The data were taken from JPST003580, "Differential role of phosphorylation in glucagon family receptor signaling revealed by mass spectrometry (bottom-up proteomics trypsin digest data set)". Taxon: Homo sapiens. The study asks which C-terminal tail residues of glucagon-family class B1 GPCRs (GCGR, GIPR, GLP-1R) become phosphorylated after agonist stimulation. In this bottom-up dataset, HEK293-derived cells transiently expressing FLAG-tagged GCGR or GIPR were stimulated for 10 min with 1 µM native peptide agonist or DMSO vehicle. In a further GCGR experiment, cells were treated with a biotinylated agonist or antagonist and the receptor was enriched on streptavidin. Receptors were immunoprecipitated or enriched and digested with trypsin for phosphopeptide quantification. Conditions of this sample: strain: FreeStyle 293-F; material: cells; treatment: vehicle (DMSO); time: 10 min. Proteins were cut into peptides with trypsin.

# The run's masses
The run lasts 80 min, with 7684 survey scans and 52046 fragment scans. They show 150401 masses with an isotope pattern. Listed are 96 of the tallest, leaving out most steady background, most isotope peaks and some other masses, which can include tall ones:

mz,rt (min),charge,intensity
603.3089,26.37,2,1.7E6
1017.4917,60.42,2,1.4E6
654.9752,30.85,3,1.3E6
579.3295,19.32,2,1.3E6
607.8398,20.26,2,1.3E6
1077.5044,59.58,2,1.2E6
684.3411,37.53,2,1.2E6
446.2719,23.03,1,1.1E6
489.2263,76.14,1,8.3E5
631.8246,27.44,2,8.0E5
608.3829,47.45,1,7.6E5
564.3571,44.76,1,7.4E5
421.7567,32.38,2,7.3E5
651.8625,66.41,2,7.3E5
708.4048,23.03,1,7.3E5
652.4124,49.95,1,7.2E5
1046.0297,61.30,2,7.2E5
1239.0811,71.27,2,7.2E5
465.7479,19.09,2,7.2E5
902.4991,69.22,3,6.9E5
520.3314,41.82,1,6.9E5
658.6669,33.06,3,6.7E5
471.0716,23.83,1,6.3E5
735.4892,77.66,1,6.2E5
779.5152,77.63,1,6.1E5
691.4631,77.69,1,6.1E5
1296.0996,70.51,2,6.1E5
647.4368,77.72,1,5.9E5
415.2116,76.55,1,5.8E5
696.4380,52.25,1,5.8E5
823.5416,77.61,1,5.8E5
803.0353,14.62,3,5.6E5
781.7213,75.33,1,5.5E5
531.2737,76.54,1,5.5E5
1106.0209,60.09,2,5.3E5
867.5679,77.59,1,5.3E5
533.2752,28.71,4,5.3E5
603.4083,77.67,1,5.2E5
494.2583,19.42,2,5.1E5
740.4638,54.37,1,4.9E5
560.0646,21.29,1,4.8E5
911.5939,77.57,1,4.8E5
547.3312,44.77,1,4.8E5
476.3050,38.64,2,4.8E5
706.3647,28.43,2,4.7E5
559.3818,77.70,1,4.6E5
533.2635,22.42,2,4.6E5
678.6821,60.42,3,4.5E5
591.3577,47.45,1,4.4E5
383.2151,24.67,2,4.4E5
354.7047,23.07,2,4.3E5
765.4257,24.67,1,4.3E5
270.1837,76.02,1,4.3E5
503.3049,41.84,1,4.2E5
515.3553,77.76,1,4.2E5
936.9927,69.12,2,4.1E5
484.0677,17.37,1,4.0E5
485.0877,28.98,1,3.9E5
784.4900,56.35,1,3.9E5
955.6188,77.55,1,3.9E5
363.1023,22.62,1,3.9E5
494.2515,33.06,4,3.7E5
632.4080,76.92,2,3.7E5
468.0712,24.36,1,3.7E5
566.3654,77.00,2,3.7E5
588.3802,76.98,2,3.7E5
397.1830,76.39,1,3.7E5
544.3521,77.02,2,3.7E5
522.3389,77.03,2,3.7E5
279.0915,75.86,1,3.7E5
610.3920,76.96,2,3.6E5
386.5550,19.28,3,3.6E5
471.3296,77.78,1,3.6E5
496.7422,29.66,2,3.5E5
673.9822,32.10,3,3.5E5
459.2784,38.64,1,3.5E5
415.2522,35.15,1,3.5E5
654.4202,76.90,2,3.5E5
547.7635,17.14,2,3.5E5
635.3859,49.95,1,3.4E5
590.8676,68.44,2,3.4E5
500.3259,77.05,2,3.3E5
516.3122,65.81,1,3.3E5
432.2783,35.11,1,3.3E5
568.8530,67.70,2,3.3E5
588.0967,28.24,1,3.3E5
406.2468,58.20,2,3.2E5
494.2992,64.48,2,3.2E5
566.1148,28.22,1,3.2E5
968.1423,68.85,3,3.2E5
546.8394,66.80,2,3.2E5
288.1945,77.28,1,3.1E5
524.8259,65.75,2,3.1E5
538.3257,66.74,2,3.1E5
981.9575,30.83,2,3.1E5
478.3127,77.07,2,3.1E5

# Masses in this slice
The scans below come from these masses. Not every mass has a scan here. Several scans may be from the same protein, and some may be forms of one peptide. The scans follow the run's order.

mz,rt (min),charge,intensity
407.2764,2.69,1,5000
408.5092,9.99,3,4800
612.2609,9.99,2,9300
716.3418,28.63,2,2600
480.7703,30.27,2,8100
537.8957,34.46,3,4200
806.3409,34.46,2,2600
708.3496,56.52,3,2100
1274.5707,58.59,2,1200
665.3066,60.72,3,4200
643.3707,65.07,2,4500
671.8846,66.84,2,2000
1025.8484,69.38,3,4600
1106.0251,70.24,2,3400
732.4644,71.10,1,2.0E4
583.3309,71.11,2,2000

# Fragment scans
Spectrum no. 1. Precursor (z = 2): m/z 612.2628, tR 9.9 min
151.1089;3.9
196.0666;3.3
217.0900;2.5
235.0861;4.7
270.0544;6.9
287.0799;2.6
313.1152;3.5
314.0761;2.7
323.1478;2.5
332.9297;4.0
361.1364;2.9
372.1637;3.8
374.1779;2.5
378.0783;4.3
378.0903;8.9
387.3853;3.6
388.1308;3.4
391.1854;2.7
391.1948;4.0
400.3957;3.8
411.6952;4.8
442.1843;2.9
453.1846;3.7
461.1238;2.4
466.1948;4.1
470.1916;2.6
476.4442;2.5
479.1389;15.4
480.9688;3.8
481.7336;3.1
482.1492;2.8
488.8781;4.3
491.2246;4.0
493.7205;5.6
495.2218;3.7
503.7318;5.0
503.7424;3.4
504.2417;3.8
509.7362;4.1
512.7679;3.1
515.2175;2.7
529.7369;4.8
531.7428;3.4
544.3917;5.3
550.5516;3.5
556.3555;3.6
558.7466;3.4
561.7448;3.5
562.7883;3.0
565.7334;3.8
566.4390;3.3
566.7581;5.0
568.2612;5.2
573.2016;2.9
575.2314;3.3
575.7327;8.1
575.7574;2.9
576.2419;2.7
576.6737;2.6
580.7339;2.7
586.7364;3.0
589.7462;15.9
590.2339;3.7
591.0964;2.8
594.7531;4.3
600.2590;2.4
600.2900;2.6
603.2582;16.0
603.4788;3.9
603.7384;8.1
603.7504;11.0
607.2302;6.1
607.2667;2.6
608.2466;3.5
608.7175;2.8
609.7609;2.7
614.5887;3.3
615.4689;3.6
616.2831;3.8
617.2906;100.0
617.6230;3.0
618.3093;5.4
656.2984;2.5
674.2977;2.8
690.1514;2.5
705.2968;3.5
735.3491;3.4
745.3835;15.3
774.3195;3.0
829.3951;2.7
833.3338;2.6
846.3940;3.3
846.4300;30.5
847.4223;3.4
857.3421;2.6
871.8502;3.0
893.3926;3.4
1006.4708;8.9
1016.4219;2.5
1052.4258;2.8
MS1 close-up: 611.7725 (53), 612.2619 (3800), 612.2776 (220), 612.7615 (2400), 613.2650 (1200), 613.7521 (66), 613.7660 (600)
ID: [Carbamidomethyl]-C[Carbamidomethyl]C[Carbamidomethyl]TKPESER
P(correct): 90%
From: Albumin (ALB, P02769, Bos taurus), a common contaminant
Assignments: 378.0903 b2+; 391.1948 y3+; 461.1238 b3-H2O+; 479.1389 b3+; 495.2218 y8-NH3++; 503.7318 y8++; 600.2590 y5-NH3+; 603.2582 p-H2O++; 603.7504 p-NH3++; 607.2302 b4+; 617.2906 y5+; 745.3835 y6+; 829.3951 y7-NH3+; 833.3338 b6+; 846.4300 y7+; 1006.4708 y8+

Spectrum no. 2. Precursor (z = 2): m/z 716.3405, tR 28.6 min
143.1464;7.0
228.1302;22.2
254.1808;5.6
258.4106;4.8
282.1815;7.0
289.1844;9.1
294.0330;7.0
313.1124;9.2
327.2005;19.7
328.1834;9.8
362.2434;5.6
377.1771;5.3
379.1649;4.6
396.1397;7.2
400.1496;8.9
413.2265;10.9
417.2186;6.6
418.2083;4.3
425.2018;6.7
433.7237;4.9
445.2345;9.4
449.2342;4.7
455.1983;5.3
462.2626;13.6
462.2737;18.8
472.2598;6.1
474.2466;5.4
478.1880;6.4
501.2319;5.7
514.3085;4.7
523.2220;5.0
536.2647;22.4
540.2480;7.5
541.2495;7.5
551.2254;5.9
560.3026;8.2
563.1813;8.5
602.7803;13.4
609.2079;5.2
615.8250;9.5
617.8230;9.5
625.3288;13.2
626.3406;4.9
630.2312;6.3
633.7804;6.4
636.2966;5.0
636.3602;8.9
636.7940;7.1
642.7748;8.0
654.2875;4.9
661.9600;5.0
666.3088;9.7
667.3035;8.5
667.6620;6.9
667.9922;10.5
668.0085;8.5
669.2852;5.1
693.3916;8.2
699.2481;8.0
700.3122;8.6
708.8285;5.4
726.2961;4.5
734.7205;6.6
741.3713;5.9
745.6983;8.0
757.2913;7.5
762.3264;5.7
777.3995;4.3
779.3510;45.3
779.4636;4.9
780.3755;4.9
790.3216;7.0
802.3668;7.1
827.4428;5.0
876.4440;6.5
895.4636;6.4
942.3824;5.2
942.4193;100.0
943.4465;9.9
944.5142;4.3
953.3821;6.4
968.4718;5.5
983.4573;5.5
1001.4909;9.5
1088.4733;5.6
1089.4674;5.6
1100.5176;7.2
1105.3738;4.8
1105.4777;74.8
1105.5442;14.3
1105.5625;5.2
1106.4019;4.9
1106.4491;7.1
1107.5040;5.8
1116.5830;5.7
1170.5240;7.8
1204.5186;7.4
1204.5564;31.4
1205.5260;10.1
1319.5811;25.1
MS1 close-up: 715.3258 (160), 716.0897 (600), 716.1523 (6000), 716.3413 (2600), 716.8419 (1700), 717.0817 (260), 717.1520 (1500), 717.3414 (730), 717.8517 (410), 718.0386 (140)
ID: INVYYNESSSQK
P(correct): 99%
From: Tubulin beta-6 chain (TUBB6, Q9BUF5)
Assignments: 228.1302 b2+; 327.2005 b3+; 449.2342 y4+; 472.2598 b4-H2O+; 536.2647 y5+; 540.2480 int. NVYY; 602.7803 y10++; 636.2966 b5-NH3+; 762.3264 y7-NH3+; 779.3510 y7+; 942.4193 y8+; 983.4573 b8+; 1088.4733 y9-NH3+; 1089.4674 y9-NH3+ M+1; 1105.4777 y9+; 1204.5564 y10+

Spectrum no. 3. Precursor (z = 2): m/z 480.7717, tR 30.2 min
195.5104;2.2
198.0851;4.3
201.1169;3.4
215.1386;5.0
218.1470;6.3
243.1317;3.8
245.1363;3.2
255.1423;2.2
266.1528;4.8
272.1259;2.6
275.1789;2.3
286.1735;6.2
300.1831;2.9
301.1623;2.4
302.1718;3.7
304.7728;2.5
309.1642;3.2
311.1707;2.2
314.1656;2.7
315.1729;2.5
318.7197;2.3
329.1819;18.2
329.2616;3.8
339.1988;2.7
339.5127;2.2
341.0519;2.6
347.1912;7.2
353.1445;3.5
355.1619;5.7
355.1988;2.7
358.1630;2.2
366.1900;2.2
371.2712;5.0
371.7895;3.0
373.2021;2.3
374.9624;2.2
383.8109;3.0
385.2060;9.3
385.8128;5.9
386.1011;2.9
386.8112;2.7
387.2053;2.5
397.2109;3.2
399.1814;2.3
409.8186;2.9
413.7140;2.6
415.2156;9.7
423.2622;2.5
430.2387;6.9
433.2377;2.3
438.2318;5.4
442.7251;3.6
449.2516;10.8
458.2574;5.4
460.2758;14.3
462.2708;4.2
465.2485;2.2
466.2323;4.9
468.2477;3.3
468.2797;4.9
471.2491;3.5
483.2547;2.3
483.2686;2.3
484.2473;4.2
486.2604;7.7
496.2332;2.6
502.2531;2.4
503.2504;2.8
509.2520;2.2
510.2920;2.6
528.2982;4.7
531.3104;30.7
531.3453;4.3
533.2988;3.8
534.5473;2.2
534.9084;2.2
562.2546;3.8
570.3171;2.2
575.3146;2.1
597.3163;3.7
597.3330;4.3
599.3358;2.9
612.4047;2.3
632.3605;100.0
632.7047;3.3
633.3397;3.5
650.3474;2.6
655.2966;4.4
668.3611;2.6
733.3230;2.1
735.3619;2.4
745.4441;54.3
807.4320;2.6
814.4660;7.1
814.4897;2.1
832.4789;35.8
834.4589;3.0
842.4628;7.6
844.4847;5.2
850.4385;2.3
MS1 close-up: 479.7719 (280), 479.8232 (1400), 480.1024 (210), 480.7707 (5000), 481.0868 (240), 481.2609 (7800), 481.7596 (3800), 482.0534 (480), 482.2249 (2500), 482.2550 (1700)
ID: unassigned

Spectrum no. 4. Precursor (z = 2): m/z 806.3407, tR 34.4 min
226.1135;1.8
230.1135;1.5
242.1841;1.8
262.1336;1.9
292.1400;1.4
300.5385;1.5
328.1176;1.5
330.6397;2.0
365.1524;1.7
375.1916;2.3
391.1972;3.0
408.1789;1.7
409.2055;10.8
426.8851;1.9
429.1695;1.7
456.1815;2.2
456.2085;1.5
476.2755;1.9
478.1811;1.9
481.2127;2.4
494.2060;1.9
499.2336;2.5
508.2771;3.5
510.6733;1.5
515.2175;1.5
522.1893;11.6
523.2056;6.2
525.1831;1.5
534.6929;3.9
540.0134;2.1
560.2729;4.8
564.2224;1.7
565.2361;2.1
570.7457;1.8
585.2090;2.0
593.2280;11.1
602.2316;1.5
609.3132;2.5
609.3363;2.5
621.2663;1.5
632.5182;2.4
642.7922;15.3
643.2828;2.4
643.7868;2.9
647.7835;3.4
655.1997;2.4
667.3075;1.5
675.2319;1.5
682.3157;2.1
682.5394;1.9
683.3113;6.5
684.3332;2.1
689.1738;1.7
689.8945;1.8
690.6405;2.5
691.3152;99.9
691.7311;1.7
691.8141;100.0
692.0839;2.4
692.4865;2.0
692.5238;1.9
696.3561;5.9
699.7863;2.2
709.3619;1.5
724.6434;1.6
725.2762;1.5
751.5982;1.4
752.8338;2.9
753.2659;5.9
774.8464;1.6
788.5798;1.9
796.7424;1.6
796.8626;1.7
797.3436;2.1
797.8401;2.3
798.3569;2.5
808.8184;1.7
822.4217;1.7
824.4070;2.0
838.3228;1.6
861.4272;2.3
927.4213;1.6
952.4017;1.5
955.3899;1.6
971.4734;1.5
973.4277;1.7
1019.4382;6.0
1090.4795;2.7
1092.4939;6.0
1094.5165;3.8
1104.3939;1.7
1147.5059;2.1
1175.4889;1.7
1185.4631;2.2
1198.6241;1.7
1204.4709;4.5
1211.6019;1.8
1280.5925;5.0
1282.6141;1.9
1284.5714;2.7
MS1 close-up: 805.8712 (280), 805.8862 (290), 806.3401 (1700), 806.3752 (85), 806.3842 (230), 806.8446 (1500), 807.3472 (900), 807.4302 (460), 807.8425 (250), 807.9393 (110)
ID: DDPH[Carbamidomethyl]AC[Carbamidomethyl]YSTVFDK
P(correct): 90%
From: Albumin (ALB, P02769, Bos taurus), a common contaminant
Assignments: 262.1336 y2+; 292.1400 int. PH[Carbamidomethyl]; 328.1176 b3+; 391.1972 y3-H2O+; 409.2055 y3+; 508.2771 y4+; 522.1893 b4+; 523.2056 int. PH[Carbamidomethyl]AC[Carbamidomethyl]; 565.2361 a5+; 593.2280 b5+; 602.2316 b10++; 609.3132 y5+; 642.7922 y10++; 682.3157 y11-H2O++; 691.3152 y11++; 691.8141 y11++ M+1; 696.3561 y6+; 753.2659 b6+; 797.3436 p-H2O++; 797.8401 p-NH3++; 1019.4382 y8+; 1090.4795 y9+; 1104.3939 b9+; 1185.4631 b10-H2O+; 1284.5714 y10+

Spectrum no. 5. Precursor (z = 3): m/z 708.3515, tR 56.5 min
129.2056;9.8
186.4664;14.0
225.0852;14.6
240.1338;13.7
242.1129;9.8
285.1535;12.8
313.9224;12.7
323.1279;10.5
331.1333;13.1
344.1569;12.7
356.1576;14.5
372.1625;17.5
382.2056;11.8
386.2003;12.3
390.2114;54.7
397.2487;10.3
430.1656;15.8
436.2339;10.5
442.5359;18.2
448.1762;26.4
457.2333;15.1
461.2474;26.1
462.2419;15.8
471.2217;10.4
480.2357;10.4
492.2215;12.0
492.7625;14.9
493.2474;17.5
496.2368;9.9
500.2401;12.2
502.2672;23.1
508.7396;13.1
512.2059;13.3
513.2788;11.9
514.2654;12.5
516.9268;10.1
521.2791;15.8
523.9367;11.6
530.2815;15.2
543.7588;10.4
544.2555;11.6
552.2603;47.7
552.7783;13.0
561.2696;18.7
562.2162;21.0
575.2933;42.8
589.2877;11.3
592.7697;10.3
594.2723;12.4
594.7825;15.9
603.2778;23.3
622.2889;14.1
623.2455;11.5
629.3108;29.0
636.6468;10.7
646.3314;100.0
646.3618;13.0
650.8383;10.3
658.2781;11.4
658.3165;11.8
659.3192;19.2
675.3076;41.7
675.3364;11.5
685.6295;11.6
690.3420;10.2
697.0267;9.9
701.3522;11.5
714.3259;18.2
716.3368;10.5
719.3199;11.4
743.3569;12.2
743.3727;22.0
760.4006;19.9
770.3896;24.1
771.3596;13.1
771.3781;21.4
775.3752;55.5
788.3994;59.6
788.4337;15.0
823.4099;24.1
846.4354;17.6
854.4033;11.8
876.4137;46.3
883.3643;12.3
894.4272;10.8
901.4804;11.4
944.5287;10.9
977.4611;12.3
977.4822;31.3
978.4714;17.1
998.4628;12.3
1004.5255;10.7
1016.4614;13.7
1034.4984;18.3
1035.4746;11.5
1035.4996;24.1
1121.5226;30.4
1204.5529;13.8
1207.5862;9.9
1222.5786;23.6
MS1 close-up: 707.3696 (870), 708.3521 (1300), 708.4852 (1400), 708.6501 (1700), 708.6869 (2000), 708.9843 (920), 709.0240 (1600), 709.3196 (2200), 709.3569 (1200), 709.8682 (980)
ID: [Carbamidomethyl]-VQM[Oxidation]ARYGRPPDSHHSRR
P(correct): 35%
Runners-up: something unlisted (prob. 65%)
From: Serine/arginine-rich splicing factor 2 (SRSF2, Q01130), if the peptide is right
Assignments: 285.1535 b2+; 390.2114 y6++; 496.2368 y8++; 659.3192 b5+; 675.3364 y5-NH3+; 716.3368 b12++; 846.4354 y14++; 876.4137 y7-H2O+; 894.4272 y7+; 1035.4996 b8+

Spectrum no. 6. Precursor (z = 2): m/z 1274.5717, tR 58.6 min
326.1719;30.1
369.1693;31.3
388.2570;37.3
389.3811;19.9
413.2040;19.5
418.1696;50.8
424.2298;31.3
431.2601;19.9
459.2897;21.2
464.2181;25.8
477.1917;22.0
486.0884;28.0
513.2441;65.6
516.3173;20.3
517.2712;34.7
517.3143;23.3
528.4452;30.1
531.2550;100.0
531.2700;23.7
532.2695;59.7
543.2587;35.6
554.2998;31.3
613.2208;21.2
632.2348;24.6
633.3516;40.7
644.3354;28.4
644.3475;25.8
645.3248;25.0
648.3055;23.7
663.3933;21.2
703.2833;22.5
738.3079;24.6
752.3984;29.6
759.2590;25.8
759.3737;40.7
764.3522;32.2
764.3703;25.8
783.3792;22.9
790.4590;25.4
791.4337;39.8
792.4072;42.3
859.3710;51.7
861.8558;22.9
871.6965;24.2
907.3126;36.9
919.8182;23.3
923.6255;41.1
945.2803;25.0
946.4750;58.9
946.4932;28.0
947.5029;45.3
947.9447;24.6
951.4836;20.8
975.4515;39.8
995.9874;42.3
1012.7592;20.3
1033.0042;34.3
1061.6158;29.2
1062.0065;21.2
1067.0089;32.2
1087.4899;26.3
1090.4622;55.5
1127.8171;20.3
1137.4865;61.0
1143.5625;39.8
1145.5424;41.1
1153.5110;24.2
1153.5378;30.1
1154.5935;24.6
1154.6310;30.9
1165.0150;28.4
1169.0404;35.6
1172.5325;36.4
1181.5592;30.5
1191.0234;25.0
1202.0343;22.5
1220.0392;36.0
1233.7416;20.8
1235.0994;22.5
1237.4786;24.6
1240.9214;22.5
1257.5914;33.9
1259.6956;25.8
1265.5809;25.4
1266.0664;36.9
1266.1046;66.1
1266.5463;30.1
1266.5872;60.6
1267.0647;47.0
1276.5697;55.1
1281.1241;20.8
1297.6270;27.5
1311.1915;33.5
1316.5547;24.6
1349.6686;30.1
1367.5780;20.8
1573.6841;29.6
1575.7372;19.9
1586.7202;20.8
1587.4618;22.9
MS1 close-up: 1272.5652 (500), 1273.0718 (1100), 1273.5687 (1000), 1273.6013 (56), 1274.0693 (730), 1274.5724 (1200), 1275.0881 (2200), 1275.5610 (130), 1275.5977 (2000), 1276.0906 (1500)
ID: [Carbamidomethyl]-LC[Carbamidomethyl]SLLDSEDYNTC[Carbamidomethyl]EGAFGALQK
P(correct): 75%
Runners-up: something unlisted (prob. 25%)
From: Transportin-1 (TNPO1, Q92973), if the peptide is right
Assignments: 388.2570 y3+; 418.1696 b3+; 459.2897 y4+; 513.2441 b4-H2O+; 516.3173 y5+; 531.2550 b4+; 644.3475 b5+; 648.3055 y12++; 663.3933 y6+; 759.3737 b6+; 791.4337 y8+; 975.4515 b8+; 1090.4622 b9+; 1181.5592 y11+; 1265.5809 p-H2O++; 1266.0664 p-NH3++; 1367.5780 b11+; 1573.6841 y14+

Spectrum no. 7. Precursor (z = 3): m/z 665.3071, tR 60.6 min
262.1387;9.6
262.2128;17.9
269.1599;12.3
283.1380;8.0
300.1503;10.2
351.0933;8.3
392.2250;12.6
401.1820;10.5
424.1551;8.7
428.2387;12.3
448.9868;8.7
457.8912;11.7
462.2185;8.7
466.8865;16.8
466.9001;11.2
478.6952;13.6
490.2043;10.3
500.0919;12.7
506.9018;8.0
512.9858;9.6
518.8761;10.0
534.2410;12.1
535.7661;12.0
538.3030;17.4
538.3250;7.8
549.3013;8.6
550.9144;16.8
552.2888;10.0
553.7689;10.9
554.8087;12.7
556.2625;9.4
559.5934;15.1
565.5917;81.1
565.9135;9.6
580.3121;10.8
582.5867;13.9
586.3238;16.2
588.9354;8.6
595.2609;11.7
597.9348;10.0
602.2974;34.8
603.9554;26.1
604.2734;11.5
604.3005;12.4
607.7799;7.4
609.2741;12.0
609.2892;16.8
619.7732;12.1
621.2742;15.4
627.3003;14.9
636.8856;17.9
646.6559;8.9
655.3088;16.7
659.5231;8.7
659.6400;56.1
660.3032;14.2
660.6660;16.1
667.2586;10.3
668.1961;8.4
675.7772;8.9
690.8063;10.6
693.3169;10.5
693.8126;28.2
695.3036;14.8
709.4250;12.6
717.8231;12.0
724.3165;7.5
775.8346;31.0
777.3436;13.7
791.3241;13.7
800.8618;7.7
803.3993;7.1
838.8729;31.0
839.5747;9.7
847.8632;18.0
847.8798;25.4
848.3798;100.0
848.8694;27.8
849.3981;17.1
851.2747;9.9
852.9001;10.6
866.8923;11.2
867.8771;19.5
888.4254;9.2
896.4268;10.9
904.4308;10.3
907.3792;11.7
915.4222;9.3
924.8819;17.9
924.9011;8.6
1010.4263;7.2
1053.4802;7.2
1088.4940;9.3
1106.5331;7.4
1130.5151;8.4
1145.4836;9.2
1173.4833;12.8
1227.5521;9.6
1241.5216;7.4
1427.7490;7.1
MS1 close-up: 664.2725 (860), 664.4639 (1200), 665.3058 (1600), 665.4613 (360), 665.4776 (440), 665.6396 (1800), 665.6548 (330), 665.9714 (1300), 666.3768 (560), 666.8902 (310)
ID: DAIPENLPPLTADFAEDK and a calcium ion in place of two protons (+37.947 Da), position not fixed by the fragments
P(correct): 40%
Runners-up: something unlisted (prob. 60%)
From: Albumin (ALB, P02769, Bos taurus), a common contaminant, if the peptide is right
Assignments: 262.1387 y2+; 300.1503 b3+; 462.2185 y4+; 553.7689 y10++; 565.5917 y15+++; 602.2974 y11++; 609.2892 y5+; 724.3165 y6+; 777.3436 y7-H2O+; 791.3241 b7+; 838.8729 y15-H2O++; 847.8798 y15++; 904.4308 y16++; 1106.5331 y10+

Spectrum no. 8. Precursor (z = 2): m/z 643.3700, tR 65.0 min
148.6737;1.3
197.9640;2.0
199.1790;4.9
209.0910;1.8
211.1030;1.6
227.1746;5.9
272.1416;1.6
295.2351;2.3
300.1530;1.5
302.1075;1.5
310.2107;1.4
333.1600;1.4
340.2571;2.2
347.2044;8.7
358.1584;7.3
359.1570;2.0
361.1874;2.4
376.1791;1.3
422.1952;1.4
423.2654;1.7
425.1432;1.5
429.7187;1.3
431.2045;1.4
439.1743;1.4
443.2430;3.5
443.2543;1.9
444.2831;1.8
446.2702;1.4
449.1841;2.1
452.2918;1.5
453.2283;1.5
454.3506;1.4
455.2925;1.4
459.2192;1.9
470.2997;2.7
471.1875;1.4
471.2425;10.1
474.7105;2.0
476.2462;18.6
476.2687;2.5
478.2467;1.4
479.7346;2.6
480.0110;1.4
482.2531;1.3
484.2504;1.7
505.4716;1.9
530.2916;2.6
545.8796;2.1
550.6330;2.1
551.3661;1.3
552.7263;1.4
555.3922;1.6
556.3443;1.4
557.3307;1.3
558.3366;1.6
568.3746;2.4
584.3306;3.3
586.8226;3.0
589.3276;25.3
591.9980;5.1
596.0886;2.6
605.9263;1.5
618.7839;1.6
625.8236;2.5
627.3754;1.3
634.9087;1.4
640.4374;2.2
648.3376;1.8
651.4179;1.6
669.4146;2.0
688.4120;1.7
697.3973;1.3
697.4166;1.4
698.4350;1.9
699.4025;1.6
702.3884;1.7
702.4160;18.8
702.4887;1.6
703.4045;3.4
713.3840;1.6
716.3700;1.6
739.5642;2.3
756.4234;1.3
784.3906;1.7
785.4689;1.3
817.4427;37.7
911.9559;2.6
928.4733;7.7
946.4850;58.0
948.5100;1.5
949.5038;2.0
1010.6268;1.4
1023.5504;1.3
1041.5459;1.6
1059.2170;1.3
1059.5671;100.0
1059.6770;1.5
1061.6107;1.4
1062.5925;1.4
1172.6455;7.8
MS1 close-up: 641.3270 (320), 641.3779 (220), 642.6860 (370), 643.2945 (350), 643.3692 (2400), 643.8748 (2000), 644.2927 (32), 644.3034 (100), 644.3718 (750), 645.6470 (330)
ID: IIIEDLLEATR
P(correct): 99%
From: Stalled ribosome sensor GCN1 (GCN1, Q92616)
Assignments: 199.1790 a2+; 227.1746 b2+; 340.2571 b3+; 347.2044 y3+; 358.1584 int. IED; 459.2192 y4-NH3+; 471.2425 int. IIED; 476.2462 y4+; 530.2916 y9++; 584.3306 b5+; 586.8226 y10++; 589.3276 y5+; 669.4146 a6+; 697.4166 b6+; 702.4160 y6+; 817.4427 y7+; 928.4733 y8-H2O+; 946.4850 y8+; 1041.5459 y9-H2O+; 1059.5671 y9+; 1172.6455 y10+

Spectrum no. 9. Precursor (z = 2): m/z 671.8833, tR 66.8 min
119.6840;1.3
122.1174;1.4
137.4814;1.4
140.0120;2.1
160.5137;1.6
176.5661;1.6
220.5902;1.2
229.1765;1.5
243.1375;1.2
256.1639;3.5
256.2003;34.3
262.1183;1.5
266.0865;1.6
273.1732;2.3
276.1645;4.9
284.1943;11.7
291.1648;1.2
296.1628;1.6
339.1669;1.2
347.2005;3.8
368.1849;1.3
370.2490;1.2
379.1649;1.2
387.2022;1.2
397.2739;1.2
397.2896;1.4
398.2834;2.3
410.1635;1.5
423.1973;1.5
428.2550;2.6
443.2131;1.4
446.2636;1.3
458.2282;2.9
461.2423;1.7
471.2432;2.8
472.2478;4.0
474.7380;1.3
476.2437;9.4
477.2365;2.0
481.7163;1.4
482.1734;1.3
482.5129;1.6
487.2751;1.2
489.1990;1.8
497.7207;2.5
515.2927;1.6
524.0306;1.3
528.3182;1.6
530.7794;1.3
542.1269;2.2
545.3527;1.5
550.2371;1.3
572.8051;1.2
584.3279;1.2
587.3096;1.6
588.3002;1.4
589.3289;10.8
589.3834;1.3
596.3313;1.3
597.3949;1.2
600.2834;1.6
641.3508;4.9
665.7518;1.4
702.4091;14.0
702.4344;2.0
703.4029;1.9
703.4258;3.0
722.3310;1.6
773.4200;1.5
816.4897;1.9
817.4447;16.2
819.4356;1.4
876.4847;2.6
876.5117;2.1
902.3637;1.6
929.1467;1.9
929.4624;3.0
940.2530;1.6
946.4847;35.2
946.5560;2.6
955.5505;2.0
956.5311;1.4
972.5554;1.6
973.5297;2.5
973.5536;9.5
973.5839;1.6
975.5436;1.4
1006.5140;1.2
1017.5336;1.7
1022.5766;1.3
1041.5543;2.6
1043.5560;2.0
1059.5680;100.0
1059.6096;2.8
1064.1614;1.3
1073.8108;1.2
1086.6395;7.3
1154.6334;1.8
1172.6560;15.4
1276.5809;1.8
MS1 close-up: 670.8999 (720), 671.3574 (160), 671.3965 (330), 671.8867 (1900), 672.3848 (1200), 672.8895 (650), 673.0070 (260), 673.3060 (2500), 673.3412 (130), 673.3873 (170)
Relative to scan 8, this peptide measures about 57.03 Da heavier. Shared peaks include that scan's y3+, y4+, y5+, y6+, y7+, y8+, y9+ and y10+. Shifted by that mass: that scan's b2+ to 284.1943, b3+ to 397.2739, b5+ to 641.3508.
ID: [Carbamidomethyl]-IIIEDLLEATR
P(correct): 85%
Runners-up: something unlisted (prob. 15%)
From: Stalled ribosome sensor GCN1 (GCN1, Q92616)
Assignments: 256.2003 a2+; 276.1645 y2+; 284.1943 b2+; 347.2005 y3+; 397.2739 b3+; 458.2282 y4-H2O+; 471.2432 int. IIED; 476.2437 y4+; 589.3289 y5+; 641.3508 b5+; 702.4091 y6+; 817.4447 y7+; 929.4624 y8-NH3+; 946.4847 y8+; 1041.5543 y9-H2O+; 1059.5680 y9+; 1154.6334 y10-H2O+; 1172.6560 y10+

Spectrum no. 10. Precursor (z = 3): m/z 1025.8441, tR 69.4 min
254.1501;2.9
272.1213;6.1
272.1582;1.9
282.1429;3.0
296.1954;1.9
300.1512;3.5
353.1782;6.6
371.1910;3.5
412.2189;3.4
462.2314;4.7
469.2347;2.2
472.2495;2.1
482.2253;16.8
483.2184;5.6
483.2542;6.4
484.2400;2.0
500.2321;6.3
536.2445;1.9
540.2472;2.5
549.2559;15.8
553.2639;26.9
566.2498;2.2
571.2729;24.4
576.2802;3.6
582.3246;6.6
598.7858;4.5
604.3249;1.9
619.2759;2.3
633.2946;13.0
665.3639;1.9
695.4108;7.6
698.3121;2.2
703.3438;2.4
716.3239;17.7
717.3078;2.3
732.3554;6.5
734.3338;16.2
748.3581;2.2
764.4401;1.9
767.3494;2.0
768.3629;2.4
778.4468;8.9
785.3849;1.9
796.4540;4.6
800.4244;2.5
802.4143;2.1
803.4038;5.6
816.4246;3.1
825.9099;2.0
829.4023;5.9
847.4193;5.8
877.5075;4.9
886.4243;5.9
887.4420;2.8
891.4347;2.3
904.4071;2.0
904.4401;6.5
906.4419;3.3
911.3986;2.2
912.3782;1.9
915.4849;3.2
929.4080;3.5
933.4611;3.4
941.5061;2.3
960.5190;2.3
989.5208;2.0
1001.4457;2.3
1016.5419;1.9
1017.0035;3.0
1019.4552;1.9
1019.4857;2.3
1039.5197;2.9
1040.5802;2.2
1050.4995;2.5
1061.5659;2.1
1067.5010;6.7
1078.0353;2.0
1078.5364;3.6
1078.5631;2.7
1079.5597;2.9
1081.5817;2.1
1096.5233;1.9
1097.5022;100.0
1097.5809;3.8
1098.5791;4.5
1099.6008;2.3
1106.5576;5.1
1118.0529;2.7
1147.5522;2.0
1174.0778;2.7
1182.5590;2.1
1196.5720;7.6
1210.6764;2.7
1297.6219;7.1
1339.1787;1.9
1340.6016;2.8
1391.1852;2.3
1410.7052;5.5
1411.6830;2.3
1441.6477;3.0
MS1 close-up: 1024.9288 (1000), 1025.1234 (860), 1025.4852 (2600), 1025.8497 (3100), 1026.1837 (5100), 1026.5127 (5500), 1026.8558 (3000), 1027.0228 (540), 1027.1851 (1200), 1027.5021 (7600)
ID: KETAEAFLGHPVTNAVITVPAYFNDSQR
P(correct): 60%
Runners-up: something unlisted (prob. 40%)
From: Heat shock 70 kDa protein 1-like (HSPA1L, P34931), if the peptide is right
Assignments: 412.2189 b4-H2O+; 483.2542 int. PVTNA; 540.2472 y9-H2O++; 549.2559 y9++; 582.3246 int. PVTNAV; 598.7858 y10++; 619.2759 y5+; 911.3986 y7-H2O+; 912.3782 y7-NH3+; 929.4080 y7+; 1097.5022 y9+; 1196.5720 y10+; 1297.6219 y11+; 1410.7052 y12+

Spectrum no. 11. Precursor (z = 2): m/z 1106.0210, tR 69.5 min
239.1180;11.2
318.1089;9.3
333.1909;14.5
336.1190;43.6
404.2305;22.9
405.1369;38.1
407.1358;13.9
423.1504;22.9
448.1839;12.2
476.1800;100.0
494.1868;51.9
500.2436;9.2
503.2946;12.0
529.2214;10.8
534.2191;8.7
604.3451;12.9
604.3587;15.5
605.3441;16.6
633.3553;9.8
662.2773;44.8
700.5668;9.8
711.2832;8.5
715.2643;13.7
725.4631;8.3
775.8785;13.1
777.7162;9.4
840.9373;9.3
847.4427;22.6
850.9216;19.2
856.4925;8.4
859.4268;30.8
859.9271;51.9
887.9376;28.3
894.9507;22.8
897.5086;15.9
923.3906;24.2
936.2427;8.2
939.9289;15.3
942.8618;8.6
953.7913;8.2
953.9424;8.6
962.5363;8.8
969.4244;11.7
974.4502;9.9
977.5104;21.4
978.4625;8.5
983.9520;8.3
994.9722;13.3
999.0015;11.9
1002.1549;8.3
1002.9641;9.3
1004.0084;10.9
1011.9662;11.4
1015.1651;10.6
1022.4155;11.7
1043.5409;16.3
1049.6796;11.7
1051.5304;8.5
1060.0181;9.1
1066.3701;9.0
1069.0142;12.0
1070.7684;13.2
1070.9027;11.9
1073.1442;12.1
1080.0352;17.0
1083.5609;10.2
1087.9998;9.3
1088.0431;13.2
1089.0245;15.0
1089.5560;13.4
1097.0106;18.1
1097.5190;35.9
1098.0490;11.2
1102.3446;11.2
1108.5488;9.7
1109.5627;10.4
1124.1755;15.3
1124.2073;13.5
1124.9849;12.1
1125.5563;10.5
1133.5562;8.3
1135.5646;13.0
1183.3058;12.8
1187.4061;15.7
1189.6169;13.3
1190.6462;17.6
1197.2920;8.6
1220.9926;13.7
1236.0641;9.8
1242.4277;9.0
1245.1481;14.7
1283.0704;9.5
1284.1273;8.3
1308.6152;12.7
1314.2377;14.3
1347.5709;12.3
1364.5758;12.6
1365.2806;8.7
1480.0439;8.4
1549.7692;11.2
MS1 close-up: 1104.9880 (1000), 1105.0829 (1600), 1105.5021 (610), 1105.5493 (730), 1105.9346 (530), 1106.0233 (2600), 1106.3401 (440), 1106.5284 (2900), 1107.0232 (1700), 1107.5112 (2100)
ID: no peptide assigned

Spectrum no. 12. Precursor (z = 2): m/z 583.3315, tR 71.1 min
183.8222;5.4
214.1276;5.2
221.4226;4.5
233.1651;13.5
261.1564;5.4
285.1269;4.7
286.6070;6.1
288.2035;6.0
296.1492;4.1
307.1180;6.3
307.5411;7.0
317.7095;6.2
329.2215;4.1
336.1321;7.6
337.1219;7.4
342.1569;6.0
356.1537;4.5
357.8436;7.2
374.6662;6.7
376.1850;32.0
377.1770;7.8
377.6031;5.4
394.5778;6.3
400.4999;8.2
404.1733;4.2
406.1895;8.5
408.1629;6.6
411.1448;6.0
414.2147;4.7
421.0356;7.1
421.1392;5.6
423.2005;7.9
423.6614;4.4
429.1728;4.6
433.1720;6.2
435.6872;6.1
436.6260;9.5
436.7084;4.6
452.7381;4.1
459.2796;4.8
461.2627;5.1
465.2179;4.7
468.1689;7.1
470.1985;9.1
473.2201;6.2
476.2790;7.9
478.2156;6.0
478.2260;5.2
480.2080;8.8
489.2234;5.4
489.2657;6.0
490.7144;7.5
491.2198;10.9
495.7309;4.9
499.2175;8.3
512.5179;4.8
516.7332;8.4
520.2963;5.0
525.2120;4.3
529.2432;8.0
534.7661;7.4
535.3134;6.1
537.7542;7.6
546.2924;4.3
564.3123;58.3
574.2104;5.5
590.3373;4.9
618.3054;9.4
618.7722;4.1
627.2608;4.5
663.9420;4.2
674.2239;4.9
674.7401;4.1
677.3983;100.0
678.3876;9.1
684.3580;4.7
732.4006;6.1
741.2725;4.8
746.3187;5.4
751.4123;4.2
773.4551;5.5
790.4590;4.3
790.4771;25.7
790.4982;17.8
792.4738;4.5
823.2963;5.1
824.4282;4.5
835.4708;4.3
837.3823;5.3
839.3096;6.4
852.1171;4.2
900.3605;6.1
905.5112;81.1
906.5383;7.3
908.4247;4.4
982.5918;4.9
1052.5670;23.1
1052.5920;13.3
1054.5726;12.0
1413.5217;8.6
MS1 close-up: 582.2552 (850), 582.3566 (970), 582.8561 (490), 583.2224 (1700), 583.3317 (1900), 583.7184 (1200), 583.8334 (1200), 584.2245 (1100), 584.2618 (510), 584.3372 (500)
ID: LFDLLFEIR
P(correct): 99%
From: Exocyst complex component 6 (EXOC6, Q8TAG9)
Assignments: 233.1651 a2+; 261.1564 b2+; 288.2035 y2+; 376.1850 b3+; 489.2657 b4+; 564.3123 y4+; 677.3983 y5+; 773.4551 y6-NH3+; 790.4771 y6+; 905.5112 y7+; 1052.5670 y8+

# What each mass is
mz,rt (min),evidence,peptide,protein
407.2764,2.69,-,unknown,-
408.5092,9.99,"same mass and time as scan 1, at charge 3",[Carbamidomethyl]-C[Carbamidomethyl]C[Carbamidomethyl]TKPESER,"ALB of Bos taurus, a contaminant"
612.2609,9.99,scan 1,[Carbamidomethyl]-C[Carbamidomethyl]C[Carbamidomethyl]TKPESER,"ALB of Bos taurus, a contaminant"
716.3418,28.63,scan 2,INVYYNESSSQK,TUBB6
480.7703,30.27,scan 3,unknown,-
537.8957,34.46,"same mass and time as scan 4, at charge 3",DDPH[Carbamidomethyl]AC[Carbamidomethyl]YSTVFDK,"ALB of Bos taurus, a contaminant"
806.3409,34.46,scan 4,DDPH[Carbamidomethyl]AC[Carbamidomethyl]YSTVFDK,"ALB of Bos taurus, a contaminant"
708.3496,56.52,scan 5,[Carbamidomethyl]-VQM[Oxidation]ARYGRPPDSHHSRR (only a guess),"SRSF2, if the peptide is right"
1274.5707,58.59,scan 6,[Carbamidomethyl]-LC[Carbamidomethyl]SLLDSEDYNTC[Carbamidomethyl]EGAFGALQK (uncertain),"TNPO1, if the peptide is right"
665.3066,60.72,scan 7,DAIPENLPPLTADFAEDK + a calcium ion in place of two protons (+37.947 Da) (site open) (only a guess),"ALB of Bos taurus, a contaminant, if the peptide is right"
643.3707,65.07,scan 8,IIIEDLLEATR,GCN1
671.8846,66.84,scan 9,[Carbamidomethyl]-IIIEDLLEATR,GCN1
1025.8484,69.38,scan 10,KETAEAFLGHPVTNAVITVPAYFNDSQR (uncertain),"HSPA1L, if the peptide is right"
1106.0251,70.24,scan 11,unknown,-
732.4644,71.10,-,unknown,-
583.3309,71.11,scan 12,LFDLLFEIR,EXOC6

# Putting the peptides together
- Scans 1 and 4: 2 peptides of Albumin (ALB, P02769, Bos taurus), a common contaminant. These scans cover residues 387-399 and 460-468 of its 607 residues. Scan 7 may belong here too.